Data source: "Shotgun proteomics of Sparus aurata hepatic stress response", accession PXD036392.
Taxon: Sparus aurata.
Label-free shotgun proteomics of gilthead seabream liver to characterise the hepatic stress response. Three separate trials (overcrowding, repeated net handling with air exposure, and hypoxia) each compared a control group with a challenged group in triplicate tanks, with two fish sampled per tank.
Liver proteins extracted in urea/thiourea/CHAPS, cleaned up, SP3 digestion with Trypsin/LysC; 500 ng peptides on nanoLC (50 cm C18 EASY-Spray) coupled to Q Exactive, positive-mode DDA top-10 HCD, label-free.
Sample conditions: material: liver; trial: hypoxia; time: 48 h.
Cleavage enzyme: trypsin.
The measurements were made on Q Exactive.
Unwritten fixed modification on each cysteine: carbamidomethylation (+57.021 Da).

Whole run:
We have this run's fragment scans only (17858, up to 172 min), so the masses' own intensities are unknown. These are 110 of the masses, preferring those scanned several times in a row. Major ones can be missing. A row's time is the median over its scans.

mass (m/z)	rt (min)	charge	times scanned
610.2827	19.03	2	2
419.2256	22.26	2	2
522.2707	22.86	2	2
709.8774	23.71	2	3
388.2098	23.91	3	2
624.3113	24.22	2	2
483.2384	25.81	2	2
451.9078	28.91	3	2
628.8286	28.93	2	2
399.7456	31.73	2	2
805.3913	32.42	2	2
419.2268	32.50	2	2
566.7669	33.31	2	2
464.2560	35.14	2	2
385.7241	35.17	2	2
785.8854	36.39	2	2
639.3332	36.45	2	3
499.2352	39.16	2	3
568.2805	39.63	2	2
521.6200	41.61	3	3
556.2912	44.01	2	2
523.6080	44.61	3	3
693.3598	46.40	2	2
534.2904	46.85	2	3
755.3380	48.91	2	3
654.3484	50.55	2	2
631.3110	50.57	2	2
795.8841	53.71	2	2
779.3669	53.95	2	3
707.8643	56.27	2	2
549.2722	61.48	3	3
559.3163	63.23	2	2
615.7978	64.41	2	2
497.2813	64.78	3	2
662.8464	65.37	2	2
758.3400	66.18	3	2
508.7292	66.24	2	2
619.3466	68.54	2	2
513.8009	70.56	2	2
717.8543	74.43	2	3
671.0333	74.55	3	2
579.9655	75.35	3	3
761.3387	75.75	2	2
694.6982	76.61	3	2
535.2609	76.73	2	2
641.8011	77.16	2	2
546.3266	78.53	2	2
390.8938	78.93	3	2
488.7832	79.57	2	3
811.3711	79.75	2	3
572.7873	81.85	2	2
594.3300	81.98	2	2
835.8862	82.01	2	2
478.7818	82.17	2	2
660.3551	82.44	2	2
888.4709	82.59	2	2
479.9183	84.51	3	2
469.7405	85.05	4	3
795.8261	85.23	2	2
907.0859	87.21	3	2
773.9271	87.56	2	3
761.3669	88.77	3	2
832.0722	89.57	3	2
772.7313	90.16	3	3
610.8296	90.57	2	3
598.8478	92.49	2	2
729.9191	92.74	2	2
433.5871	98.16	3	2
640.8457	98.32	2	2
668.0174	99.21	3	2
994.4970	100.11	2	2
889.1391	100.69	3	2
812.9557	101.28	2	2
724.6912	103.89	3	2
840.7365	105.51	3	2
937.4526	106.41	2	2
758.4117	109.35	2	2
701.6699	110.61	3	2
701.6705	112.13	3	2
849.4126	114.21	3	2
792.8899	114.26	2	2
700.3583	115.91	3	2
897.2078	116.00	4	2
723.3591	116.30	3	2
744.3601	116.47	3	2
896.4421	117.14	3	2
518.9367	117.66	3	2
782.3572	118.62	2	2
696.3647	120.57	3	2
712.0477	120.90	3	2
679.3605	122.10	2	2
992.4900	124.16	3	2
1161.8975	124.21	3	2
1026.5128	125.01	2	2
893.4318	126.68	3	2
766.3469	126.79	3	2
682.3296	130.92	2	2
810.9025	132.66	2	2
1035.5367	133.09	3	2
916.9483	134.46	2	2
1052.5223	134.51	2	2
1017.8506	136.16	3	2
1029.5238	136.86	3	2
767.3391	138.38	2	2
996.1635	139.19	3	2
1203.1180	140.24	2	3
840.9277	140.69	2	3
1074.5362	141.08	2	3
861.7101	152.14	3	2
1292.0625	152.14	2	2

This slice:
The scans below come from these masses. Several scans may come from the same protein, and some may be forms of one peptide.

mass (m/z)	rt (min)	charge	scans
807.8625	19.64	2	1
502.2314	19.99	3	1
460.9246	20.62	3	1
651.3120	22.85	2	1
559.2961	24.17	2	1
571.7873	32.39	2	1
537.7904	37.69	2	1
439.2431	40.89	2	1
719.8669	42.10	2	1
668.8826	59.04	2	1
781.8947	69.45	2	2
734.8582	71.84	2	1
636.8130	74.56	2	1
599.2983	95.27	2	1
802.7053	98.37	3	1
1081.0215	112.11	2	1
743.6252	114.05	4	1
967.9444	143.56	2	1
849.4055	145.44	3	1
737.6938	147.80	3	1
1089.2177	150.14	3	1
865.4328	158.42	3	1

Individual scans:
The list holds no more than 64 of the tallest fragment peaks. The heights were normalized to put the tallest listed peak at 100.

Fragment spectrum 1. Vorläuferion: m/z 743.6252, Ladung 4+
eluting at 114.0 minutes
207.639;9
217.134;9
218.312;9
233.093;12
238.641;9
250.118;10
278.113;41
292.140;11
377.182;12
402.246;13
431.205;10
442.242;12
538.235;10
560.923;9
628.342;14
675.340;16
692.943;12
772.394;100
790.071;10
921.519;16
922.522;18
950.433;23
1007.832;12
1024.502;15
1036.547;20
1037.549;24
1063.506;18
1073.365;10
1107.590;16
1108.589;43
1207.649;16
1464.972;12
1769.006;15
Assignments: 402.246: y3+ +QVR, 675.340: y6+ +SAD, 772.394: y7+ +P, 292.140: b3+ +GPH, 950.433: b10+, 1063.506: b11+ +I, 431.205: internal-PFW
Sequence: GPHLSQTDGGIPFWIHTGNAIPSADQVR (uncertain)

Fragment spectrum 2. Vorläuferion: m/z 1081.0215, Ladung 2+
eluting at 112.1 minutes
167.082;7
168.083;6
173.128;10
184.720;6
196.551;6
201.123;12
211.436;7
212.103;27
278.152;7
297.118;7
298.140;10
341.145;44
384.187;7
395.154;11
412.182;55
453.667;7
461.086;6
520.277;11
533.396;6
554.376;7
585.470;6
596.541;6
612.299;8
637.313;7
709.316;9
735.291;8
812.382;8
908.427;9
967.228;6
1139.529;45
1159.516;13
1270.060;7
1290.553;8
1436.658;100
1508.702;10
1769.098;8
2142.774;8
Assignments: 278.152: y2+ +MK, 520.277: y4+ +EI, 812.382: y6+ +YE, 1139.529: y9+ +PET, 1436.658: y12+ +PAE, 201.123: b2+ +SL, 637.313: b6-NH3+, 173.128: a2+, 298.140: internal-EAP, 341.145: internal-PNE, 412.182: internal-PNEA
Sequence: SLIPNEAPAEPETYEEIMK (probable)

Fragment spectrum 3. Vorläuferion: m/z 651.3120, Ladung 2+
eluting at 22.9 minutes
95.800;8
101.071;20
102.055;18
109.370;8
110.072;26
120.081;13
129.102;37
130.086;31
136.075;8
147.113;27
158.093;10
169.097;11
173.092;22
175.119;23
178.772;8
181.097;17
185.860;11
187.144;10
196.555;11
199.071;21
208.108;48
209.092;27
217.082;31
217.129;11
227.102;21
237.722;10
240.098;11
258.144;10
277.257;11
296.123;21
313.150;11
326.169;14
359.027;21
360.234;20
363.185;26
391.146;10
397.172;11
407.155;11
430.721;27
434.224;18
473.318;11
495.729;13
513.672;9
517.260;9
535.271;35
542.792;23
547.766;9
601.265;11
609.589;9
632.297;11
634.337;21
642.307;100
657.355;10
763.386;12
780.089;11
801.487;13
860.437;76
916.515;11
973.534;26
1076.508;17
Assignments: 147.113: y1+ +K, 363.185: y3+ +SE, 434.224: y4+ +A, 535.271: y5+ +T, 634.337: y6+ +V, 763.386: y7+ +E, 860.437: y8+ +P, 430.721: y8++, 1076.508: y10+ +SE, 313.150: b3+ +QPS, 129.102: y1-H2O+, 130.086: y1-NH3+, 258.144: y2-H2O+, 517.260: y5-H2O+, 208.108: b2-H2O+, 209.092: b2-NH3+, 296.123: b3-NH3+, 101.071: a1+, 642.307: precursor-H2O++, 173.092: internal-TA, 199.071: internal-SE-H2O, 217.082: internal-SE, 227.102: internal-EP, 326.169: internal-PEV, 102.055: immonium E
Sequence: QPSEPEVTASEK (secure)

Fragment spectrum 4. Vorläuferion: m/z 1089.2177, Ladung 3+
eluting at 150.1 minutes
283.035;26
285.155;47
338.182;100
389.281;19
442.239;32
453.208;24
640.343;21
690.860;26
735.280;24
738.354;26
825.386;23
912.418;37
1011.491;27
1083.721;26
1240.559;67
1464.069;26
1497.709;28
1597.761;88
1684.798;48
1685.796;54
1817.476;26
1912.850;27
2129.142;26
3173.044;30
Assignments: 338.182: y2+ +YR, 453.208: y3+ +D, 738.354: y5+ +VW, 825.386: y6+ +S, 912.418: y7+ +S, 1011.491: y8+ +V, 1240.559: y11+ +GGD, 1597.761: y14+ +PLF, 1684.798: y15+ +S, 285.155: b3+ +NVA, 640.343: b6+ +LNQ, 1685.796: y15+ M+1
Sequence: NVALNQLTVEDLSAISPLFGGDVSSVWDYR (probable)

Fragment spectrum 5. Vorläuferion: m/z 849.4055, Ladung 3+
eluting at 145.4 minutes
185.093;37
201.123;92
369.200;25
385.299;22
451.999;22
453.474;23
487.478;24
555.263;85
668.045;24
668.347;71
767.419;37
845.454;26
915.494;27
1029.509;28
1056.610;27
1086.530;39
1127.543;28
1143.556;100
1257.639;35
Assignments: 369.200: y3+ +HGR, 555.263: y5+ +GE, 668.347: y6+ +L, 767.419: y7+ +V, 1029.509: y9+ +DF, 1086.530: y10+ +G, 1143.556: y11+ +G, 201.123: a2+, 185.093: internal-PS
Sequence: DLPSIQDDMFQLGGDFVLGEHGR (probable)

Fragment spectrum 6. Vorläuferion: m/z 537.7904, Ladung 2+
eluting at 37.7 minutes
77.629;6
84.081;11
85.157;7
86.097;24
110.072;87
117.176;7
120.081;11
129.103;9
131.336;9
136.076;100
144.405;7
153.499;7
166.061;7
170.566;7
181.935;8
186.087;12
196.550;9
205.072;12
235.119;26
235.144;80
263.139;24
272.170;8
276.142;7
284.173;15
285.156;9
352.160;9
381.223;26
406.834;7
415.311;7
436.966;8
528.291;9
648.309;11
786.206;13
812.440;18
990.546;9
Assignments: 284.173: y2+ +HK, 381.223: y3+ +P, 528.291: y4+ +F, 812.440: y7+ +ANV, 263.139: b2+ +YV, 129.103: y1-H2O+, 235.144: a2+, 186.087: internal-AN, 235.119: internal-PH, 285.156: internal-VAN, 84.081: immonium K-NH3, 110.072: immonium H, 120.081: immonium F, 136.076: immonium Y
Sequence: YVANVFPHK (secure)

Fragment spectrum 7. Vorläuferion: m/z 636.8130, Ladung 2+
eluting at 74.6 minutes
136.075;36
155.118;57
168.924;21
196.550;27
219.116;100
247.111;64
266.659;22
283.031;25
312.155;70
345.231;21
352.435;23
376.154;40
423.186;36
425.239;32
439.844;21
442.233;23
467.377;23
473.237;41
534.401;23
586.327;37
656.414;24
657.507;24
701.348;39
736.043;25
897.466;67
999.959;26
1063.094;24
Assignments: 473.237: y3+ +YYK, 586.327: y4+ +L, 701.348: y5+ +D, 897.466: y7+ +PV, 247.111: b2+ +M(ox)V, 376.154: b3+ +E, 312.155: b3-CH4SO+, 219.116: a2+, 425.239: internal-VEPV, 136.075: immonium Y
Sequence: M(ox)VEPVDLYYK (secure)

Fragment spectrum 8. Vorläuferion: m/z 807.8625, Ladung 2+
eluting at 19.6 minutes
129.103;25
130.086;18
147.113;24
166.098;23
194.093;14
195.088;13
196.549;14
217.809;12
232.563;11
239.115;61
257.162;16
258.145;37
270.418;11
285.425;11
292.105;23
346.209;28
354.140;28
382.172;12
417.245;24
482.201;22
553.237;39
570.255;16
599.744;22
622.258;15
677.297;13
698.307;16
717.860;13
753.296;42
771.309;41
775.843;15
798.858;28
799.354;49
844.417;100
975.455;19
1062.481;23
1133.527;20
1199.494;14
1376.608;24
Assignments: 147.113: y1+ +K, 346.209: y3+ +AQ, 417.245: y4+ +A, 844.417: y8+, 975.455: y9+ +M, 1062.481: y10+ +S, 1133.527: y11+ +A, 1376.608: y13+ +DQ, 239.115: b2+ +HT, 354.140: b3+ +D, 482.201: b4+ +Q, 553.237: b5+ +A, 771.309: b7+ +SM, 599.744: b11++, 129.103: y1-H2O+, 130.086: y1-NH3+, 257.162: y2-H2O+, 258.145: y2-NH3+, 622.258: b6-H2O+, 753.296: b7-H2O+, 798.858: precursor-H2O++, 799.354: precursor-NH3++, 570.255: internal-PDNTAA
Sequence: HTDQASMPDNTAAQK (secure)

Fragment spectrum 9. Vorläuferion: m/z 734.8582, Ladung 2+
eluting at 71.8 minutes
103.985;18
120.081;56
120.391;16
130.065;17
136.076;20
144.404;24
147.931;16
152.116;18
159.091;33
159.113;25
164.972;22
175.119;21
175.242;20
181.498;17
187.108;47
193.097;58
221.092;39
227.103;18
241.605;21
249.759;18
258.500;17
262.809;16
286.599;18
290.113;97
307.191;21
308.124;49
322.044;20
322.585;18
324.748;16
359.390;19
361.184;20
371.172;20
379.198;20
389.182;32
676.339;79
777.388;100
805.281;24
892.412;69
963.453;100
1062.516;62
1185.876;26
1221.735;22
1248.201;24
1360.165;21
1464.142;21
Assignments: 175.119: y1+ +R, 676.339: y5+, 777.388: y6+ +T, 892.412: y7+ +D, 963.453: y8+ +A, 1062.516: y9+ +V, 221.092: b2+ +GY, 308.124: b3+ +S, 290.113: b3-H2O+, 389.182: b4-H2O+, 193.097: a2+, 159.113: internal-SV-CO, 187.108: internal-SV, 227.103: internal-PE, 120.081: immonium F, 136.076: immonium Y
Sequence: GYSVVADTPEFQR (secure)

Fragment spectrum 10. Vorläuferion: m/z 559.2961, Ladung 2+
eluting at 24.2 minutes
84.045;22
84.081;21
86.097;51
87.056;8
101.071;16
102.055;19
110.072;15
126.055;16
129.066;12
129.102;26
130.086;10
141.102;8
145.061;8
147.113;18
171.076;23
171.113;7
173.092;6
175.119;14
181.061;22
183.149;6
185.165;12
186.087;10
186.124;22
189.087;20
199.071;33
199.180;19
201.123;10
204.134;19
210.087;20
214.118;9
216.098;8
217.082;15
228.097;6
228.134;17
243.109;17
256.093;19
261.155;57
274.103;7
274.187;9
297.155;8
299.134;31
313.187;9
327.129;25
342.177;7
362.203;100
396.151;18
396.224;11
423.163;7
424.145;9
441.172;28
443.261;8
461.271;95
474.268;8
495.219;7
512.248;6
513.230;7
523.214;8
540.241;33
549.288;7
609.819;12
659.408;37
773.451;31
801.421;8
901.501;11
Assignments: 147.113: y1+ +K, 204.134: y2+ +G, 261.155: y3+ +G, 362.203: y4+ +T, 461.271: y5+ +V, 659.408: y7+ +VV, 773.451: y8+ +N, 901.501: y10+ +GA, 217.082: b2+ +ES, 274.103: b3+ +G, 129.102: y1-H2O+, 130.086: y1-NH3+, 186.124: y2-H2O+, 443.261: y5-H2O+, 199.071: b2-H2O+, 256.093: b3-H2O+, 327.129: b4-H2O+, 441.172: b5-H2O+, 540.241: b6-H2O+, 102.055: a1+, 189.087: a2+, 101.071: internal-GA-CO, 129.066: internal-GA, 145.061: internal-SG, 186.087: internal-AN, 201.123: internal-VT, 214.118: internal-NV, 216.098: internal-SGA, 243.109: internal-GAN, 313.187: internal-NVV, 342.177: internal-GANV, 84.045: immonium E-H2O, 84.081: immonium K-NH3, 87.056: immonium N
Sequence: ESGANVVVTGGK (secure)

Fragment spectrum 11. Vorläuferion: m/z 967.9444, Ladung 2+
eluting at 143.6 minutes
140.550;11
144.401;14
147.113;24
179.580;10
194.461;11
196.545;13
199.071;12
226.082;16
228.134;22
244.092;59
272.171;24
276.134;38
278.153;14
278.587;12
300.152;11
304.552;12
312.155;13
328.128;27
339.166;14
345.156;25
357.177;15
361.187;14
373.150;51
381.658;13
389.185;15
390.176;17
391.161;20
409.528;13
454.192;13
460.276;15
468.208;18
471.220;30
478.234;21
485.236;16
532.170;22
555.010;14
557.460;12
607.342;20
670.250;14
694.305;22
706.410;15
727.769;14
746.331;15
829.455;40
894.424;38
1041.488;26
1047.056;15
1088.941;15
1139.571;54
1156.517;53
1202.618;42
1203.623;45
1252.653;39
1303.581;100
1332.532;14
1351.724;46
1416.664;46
Assignments: 147.113: y1+ +K, 278.153: y2+ +M, 478.234: y4+ +AE, 694.305: y6+ +SE, 894.424: y8+ +SL, 1156.517: y10+ +DF, 1303.581: y11+ +F, 1416.664: y12+ +I, 244.092: b2+ +EN, 391.161: b3+ +F, 389.185: y3-H2O+, 226.082: b2-H2O+, 373.150: b3-H2O+, 390.176: internal-NFQ
Sequence: ENFQIFDFSLSEAEMK (secure)
Further peaks fit a co-eluting peptide: LNAGEVVIGDGGFVFALEK (2+, m/z 968.02): 228.134: b2+, 460.276: y4+, 485.236: b5+, 607.342: y5+, 706.410: y6+, 1139.571: y11+, 1252.653: y12+, 1351.724: y13+

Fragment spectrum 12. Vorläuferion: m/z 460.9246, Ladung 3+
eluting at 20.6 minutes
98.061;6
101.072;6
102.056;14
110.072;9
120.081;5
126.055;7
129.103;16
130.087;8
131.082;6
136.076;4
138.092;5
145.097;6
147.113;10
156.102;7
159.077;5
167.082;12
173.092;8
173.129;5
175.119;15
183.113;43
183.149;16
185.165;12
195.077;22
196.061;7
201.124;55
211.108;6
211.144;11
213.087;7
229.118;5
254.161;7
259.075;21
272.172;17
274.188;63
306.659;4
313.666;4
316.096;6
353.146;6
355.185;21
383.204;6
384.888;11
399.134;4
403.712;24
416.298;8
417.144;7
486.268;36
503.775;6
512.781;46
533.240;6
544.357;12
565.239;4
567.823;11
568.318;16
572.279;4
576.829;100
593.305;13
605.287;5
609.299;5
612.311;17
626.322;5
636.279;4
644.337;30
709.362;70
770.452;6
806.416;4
Assignments: 147.113: y1+ +K, 416.298: y3+ +LR, 544.357: y4+ +Q, 770.452: y6+ +PE, 576.829: y9++ +PRE, 384.888: y9+++, 229.118: b2+ +EV, 129.103: y1-H2O+, 130.087: y1-NH3+, 567.823: y9-H2O++, 568.318: y9-NH3++, 211.108: b2-H2O+, 593.305: b5-H2O+, 102.056: a1+, 201.124: a2+, 383.204: internal-PRE, 609.299: internal-PREPE, 101.072: immonium Q
Sequence: EVPREPEQLRK (secure)

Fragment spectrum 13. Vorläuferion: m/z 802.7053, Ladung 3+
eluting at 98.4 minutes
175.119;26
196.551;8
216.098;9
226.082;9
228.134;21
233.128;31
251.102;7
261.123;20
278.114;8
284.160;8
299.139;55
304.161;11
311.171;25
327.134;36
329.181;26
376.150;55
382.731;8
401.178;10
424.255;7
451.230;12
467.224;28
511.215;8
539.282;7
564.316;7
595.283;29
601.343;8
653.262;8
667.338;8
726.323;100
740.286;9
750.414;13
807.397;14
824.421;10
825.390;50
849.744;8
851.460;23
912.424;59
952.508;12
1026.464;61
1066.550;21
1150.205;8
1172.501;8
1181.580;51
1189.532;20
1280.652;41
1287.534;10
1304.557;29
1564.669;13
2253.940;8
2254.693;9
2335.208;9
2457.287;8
Assignments: 175.119: y1+ +R, 304.161: y2+ +E, 467.224: y3+ +Y, 595.283: y4+ +Q, 726.323: y5+ +M, 825.390: y6+ +V, 912.424: y7+ +S, 1026.464: y8+ +N, 1189.532: y9+ +Y, 1304.557: y10+ +D, 1564.669: y12+ +PY, 228.134: b2+ +IN, 329.181: b3+ +T, 1172.501: y9-NH3+, 1287.534: y10-NH3+, 311.171: b3-H2O+, 424.255: b4-H2O+, 539.282: b5-NH3+, 667.338: b6-NH3+, 824.421: b8-H2O+, 216.098: internal-NT, 233.128: internal-PY-CO, 261.123: internal-PY, 278.114: internal-YN, 376.150: internal-PYD, 401.178: internal-NQGT, 740.286: internal-PYDYNS
Sequence: INTLNQGTPYDYNSVMQYER (secure)

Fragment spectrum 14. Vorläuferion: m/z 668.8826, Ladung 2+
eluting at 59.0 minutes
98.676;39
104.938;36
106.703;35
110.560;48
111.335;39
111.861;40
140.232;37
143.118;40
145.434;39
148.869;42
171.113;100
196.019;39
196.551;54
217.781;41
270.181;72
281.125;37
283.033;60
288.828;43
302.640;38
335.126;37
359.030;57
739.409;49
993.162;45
Assignments: 739.409: y7+, 171.113: b2+ +AV, 270.181: b3+ +V, 143.118: a2+
Sequence: AVVINTPNNPIGK (probable)

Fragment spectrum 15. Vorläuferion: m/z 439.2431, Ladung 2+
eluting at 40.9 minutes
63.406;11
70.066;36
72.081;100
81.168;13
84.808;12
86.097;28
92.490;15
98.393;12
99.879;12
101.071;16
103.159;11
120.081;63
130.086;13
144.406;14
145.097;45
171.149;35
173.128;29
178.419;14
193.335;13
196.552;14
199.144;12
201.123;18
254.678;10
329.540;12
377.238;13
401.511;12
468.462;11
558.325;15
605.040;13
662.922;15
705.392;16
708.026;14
Assignments: 558.325: y6+, 705.392: y7+ +F, 130.086: y1-NH3+, 145.097: a2+, 70.066: immonium P, 86.097: immonium L/I, 120.081: immonium F
Sequence: TAFGSPIGK (probable)

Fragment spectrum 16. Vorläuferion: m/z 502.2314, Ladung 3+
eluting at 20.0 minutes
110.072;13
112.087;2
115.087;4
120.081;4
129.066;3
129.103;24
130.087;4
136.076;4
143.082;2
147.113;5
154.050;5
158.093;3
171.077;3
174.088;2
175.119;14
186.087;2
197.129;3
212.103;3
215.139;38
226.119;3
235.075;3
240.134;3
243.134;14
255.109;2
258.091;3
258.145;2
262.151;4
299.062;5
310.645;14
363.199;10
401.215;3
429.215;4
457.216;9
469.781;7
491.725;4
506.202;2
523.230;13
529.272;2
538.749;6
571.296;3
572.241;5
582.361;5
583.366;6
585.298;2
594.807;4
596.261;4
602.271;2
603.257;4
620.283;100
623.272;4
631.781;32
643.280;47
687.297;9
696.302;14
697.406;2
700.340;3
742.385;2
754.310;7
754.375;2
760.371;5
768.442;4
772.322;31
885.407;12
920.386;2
Assignments: 175.119: y1+ +R, 262.151: y2+ +S, 363.199: y3+ +T, 523.230: y4+ +C, 620.283: y5+ +P, 310.645: y5++, 920.386: y8+ +NAD, 538.749: y9++ +R, 596.261: y10++ +D, 631.781: y11++ +A, 696.302: y12++ +E, 243.134: b2+ +LE, 585.298: b5+ +ADR, 885.407: b8+ +NAD, 158.093: y1-NH3+, 506.202: y4-NH3+, 602.271: y5-H2O+, 603.257: y5-NH3+, 623.272: y11-NH3++, 687.297: y12-H2O++, 215.139: a2+, 186.087: internal-NA, 258.091: internal-PC, 457.216: internal-ADRN, 112.087: immonium R-NH3
Sequence: LEADRNADPCTSR (secure)

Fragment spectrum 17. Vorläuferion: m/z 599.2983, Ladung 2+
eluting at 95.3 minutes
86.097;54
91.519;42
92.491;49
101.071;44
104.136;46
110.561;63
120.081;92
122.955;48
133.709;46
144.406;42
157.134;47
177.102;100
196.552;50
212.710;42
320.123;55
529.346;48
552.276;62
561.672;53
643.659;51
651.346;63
Assignments: 552.276: y4+, 651.346: y5+ +V, 320.123: b3+ +GFD, 177.102: a2+, 101.071: immonium Q, 120.081: immonium F
Sequence: GFDVQVFETR (probable)

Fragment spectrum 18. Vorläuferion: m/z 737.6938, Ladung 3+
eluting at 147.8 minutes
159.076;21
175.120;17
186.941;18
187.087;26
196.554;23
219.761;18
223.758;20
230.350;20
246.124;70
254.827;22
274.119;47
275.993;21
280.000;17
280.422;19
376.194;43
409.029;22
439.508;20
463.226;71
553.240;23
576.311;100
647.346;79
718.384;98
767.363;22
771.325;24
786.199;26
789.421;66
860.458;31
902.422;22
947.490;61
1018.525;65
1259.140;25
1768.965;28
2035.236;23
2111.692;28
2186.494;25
Assignments: 175.120: y1+ +R, 376.194: y3+ +SN, 463.226: y4+ +S, 576.311: y5+ +L, 647.346: y6+ +A, 718.384: y7+ +A, 789.421: y8+ +A, 860.458: y9+ +A, 947.490: y10+ +S, 1018.525: y11+ +A, 274.119: b2+ +SW, 771.325: b7-H2O+, 246.124: a2+, 159.076: internal-AS
Sequence: SWDSLAEAFSVASAAAALSSNR (secure)

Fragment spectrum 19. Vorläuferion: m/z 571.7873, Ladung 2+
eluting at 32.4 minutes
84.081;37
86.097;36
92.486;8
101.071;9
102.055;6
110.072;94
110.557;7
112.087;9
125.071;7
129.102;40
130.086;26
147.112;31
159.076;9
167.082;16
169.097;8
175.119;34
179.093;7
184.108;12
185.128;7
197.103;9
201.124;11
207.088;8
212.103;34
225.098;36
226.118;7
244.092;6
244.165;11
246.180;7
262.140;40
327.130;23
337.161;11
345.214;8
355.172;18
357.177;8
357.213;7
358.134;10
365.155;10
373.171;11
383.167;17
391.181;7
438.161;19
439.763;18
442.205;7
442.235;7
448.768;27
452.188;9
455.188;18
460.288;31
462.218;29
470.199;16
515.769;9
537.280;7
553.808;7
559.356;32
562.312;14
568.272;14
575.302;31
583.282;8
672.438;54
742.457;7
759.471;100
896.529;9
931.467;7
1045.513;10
Assignments: 147.112: y1+ +K, 262.140: y2+ +D, 391.181: y3+ +E, 462.218: y4+ +A, 575.302: y5+ +L, 931.467: y8+ +DQI, 1045.513: y9+ +N, 212.103: b2+ +PN, 327.130: b3+ +D, 455.188: b4+ +Q, 568.272: b5+ +I, 129.102: y1-H2O+, 130.086: y1-NH3+, 373.171: y3-H2O+, 438.161: b4-NH3+, 184.108: a2+, 357.177: internal-DQI, 358.134: internal-NDQ, 84.081: immonium K-NH3, 86.097: immonium L/I, 101.071: immonium Q, 102.055: immonium E
Sequence: PNDQILAEDK (secure)

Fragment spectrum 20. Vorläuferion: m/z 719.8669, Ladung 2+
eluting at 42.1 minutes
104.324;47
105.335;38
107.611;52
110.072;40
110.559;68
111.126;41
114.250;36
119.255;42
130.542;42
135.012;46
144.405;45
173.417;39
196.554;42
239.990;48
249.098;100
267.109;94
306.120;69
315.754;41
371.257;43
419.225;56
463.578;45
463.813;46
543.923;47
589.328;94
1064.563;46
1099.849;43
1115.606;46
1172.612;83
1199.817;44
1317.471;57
Assignments: 419.225: y4+, 589.328: y6+ +GL, 1115.606: y11+, 267.109: b2+ +EH, 249.098: b2-H2O+, 306.120: b3-H2O+, 110.072: immonium H
Sequence: EHGLGDQIGLGSQK (probable)

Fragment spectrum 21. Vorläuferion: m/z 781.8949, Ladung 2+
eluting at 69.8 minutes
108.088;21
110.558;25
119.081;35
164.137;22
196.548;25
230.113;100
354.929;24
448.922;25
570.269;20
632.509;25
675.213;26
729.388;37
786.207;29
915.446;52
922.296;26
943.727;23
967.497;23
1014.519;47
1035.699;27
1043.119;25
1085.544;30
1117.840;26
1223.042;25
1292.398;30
Assignments: 729.388: y6+, 915.446: y8+ +AD, 1014.519: y9+ +V, 1085.544: y10+ +A, 230.113: b2+ +TQ
Sequence: TQFTAVADTPENLR (probable)

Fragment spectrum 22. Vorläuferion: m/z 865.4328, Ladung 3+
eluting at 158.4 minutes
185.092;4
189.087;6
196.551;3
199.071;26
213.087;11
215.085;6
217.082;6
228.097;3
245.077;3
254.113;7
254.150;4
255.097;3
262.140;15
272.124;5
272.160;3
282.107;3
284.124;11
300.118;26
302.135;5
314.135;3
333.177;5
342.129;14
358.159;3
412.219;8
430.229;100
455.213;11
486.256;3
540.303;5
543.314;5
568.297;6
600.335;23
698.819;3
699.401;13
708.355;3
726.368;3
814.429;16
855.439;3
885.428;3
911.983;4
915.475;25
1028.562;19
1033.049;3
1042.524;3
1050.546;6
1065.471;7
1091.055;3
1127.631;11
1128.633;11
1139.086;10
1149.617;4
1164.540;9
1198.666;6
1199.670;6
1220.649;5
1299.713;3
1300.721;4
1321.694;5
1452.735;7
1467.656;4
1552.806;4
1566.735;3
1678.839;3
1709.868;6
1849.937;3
Assignments: nothing assigned
Sequence: not identified

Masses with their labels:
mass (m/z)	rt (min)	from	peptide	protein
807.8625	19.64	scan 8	HTDQASMPDNTAAQK	MYH9
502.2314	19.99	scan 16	LEADRNADPCTSR	Metalloendopeptidase (A0A671UHR6)
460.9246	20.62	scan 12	EVPREPEQLRK	HNRNPA1L2
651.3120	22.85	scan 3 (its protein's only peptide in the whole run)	QPSEPEVTASEK	CAPRIN1 (rests on one peptide)
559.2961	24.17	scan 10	ESGANVVVTGGK	CCT8
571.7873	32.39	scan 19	PNDQILAEDK	ADK
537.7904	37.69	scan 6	YVANVFPHK	PPA1
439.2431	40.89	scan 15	TAFGSPIGK	ACADS
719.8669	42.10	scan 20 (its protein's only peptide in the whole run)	EHGLGDQIGLGSQK	TMEM205 (rests on one peptide)
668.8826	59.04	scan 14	AVVINTPNNPIGK	KYAT1
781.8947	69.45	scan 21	TQFTAVADTPENLR	LASP1
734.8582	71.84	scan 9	GYSVVADTPEFQR	LASP1
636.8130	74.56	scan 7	M(ox)VEPVDLYYK	SELENBP1
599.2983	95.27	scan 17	GFDVQVFETR	KMO
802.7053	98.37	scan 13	INTLNQGTPYDYNSVMQYER	Metalloendopeptidase (A0A671UHR6)
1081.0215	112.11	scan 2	SLIPNEAPAEPETYEEIMK	DDC
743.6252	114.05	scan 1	GPHLSQTDGGIPFWIHTGNAIPSADQVR (uncertain)	LMAN1, if the peptide is right
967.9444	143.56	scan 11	ENFQIFDFSLSEAEMK	a variant or close relative of NADP-dependent oxidoreductase domain-containing protein (A0A671V8K8)
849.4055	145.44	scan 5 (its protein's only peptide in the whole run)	DLPSIQDDMFQLGGDFVLGEHGR	Selenoprotein L (A0A671WFD9) (rests on one peptide)
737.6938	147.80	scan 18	SWDSLAEAFSVASAAAALSSNR	RPN2
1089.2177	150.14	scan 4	NVALNQLTVEDLSAISPLFGGDVSSVWDYR	ASL
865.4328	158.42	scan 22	not assigned	-

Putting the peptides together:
- Scans 9 and 21: 2 peptides of LIM and SH3 domain protein 1 (LASP1, A0A671W8L0). These scans cover residues 60-73 and 97-109 of its 235 residues.
- Scans 13 and 16: 2 peptides of Metalloendopeptidase (LOC115580127, A0A671UHR6). These scans cover residues 65-77 and 208-227 of its 268 residues.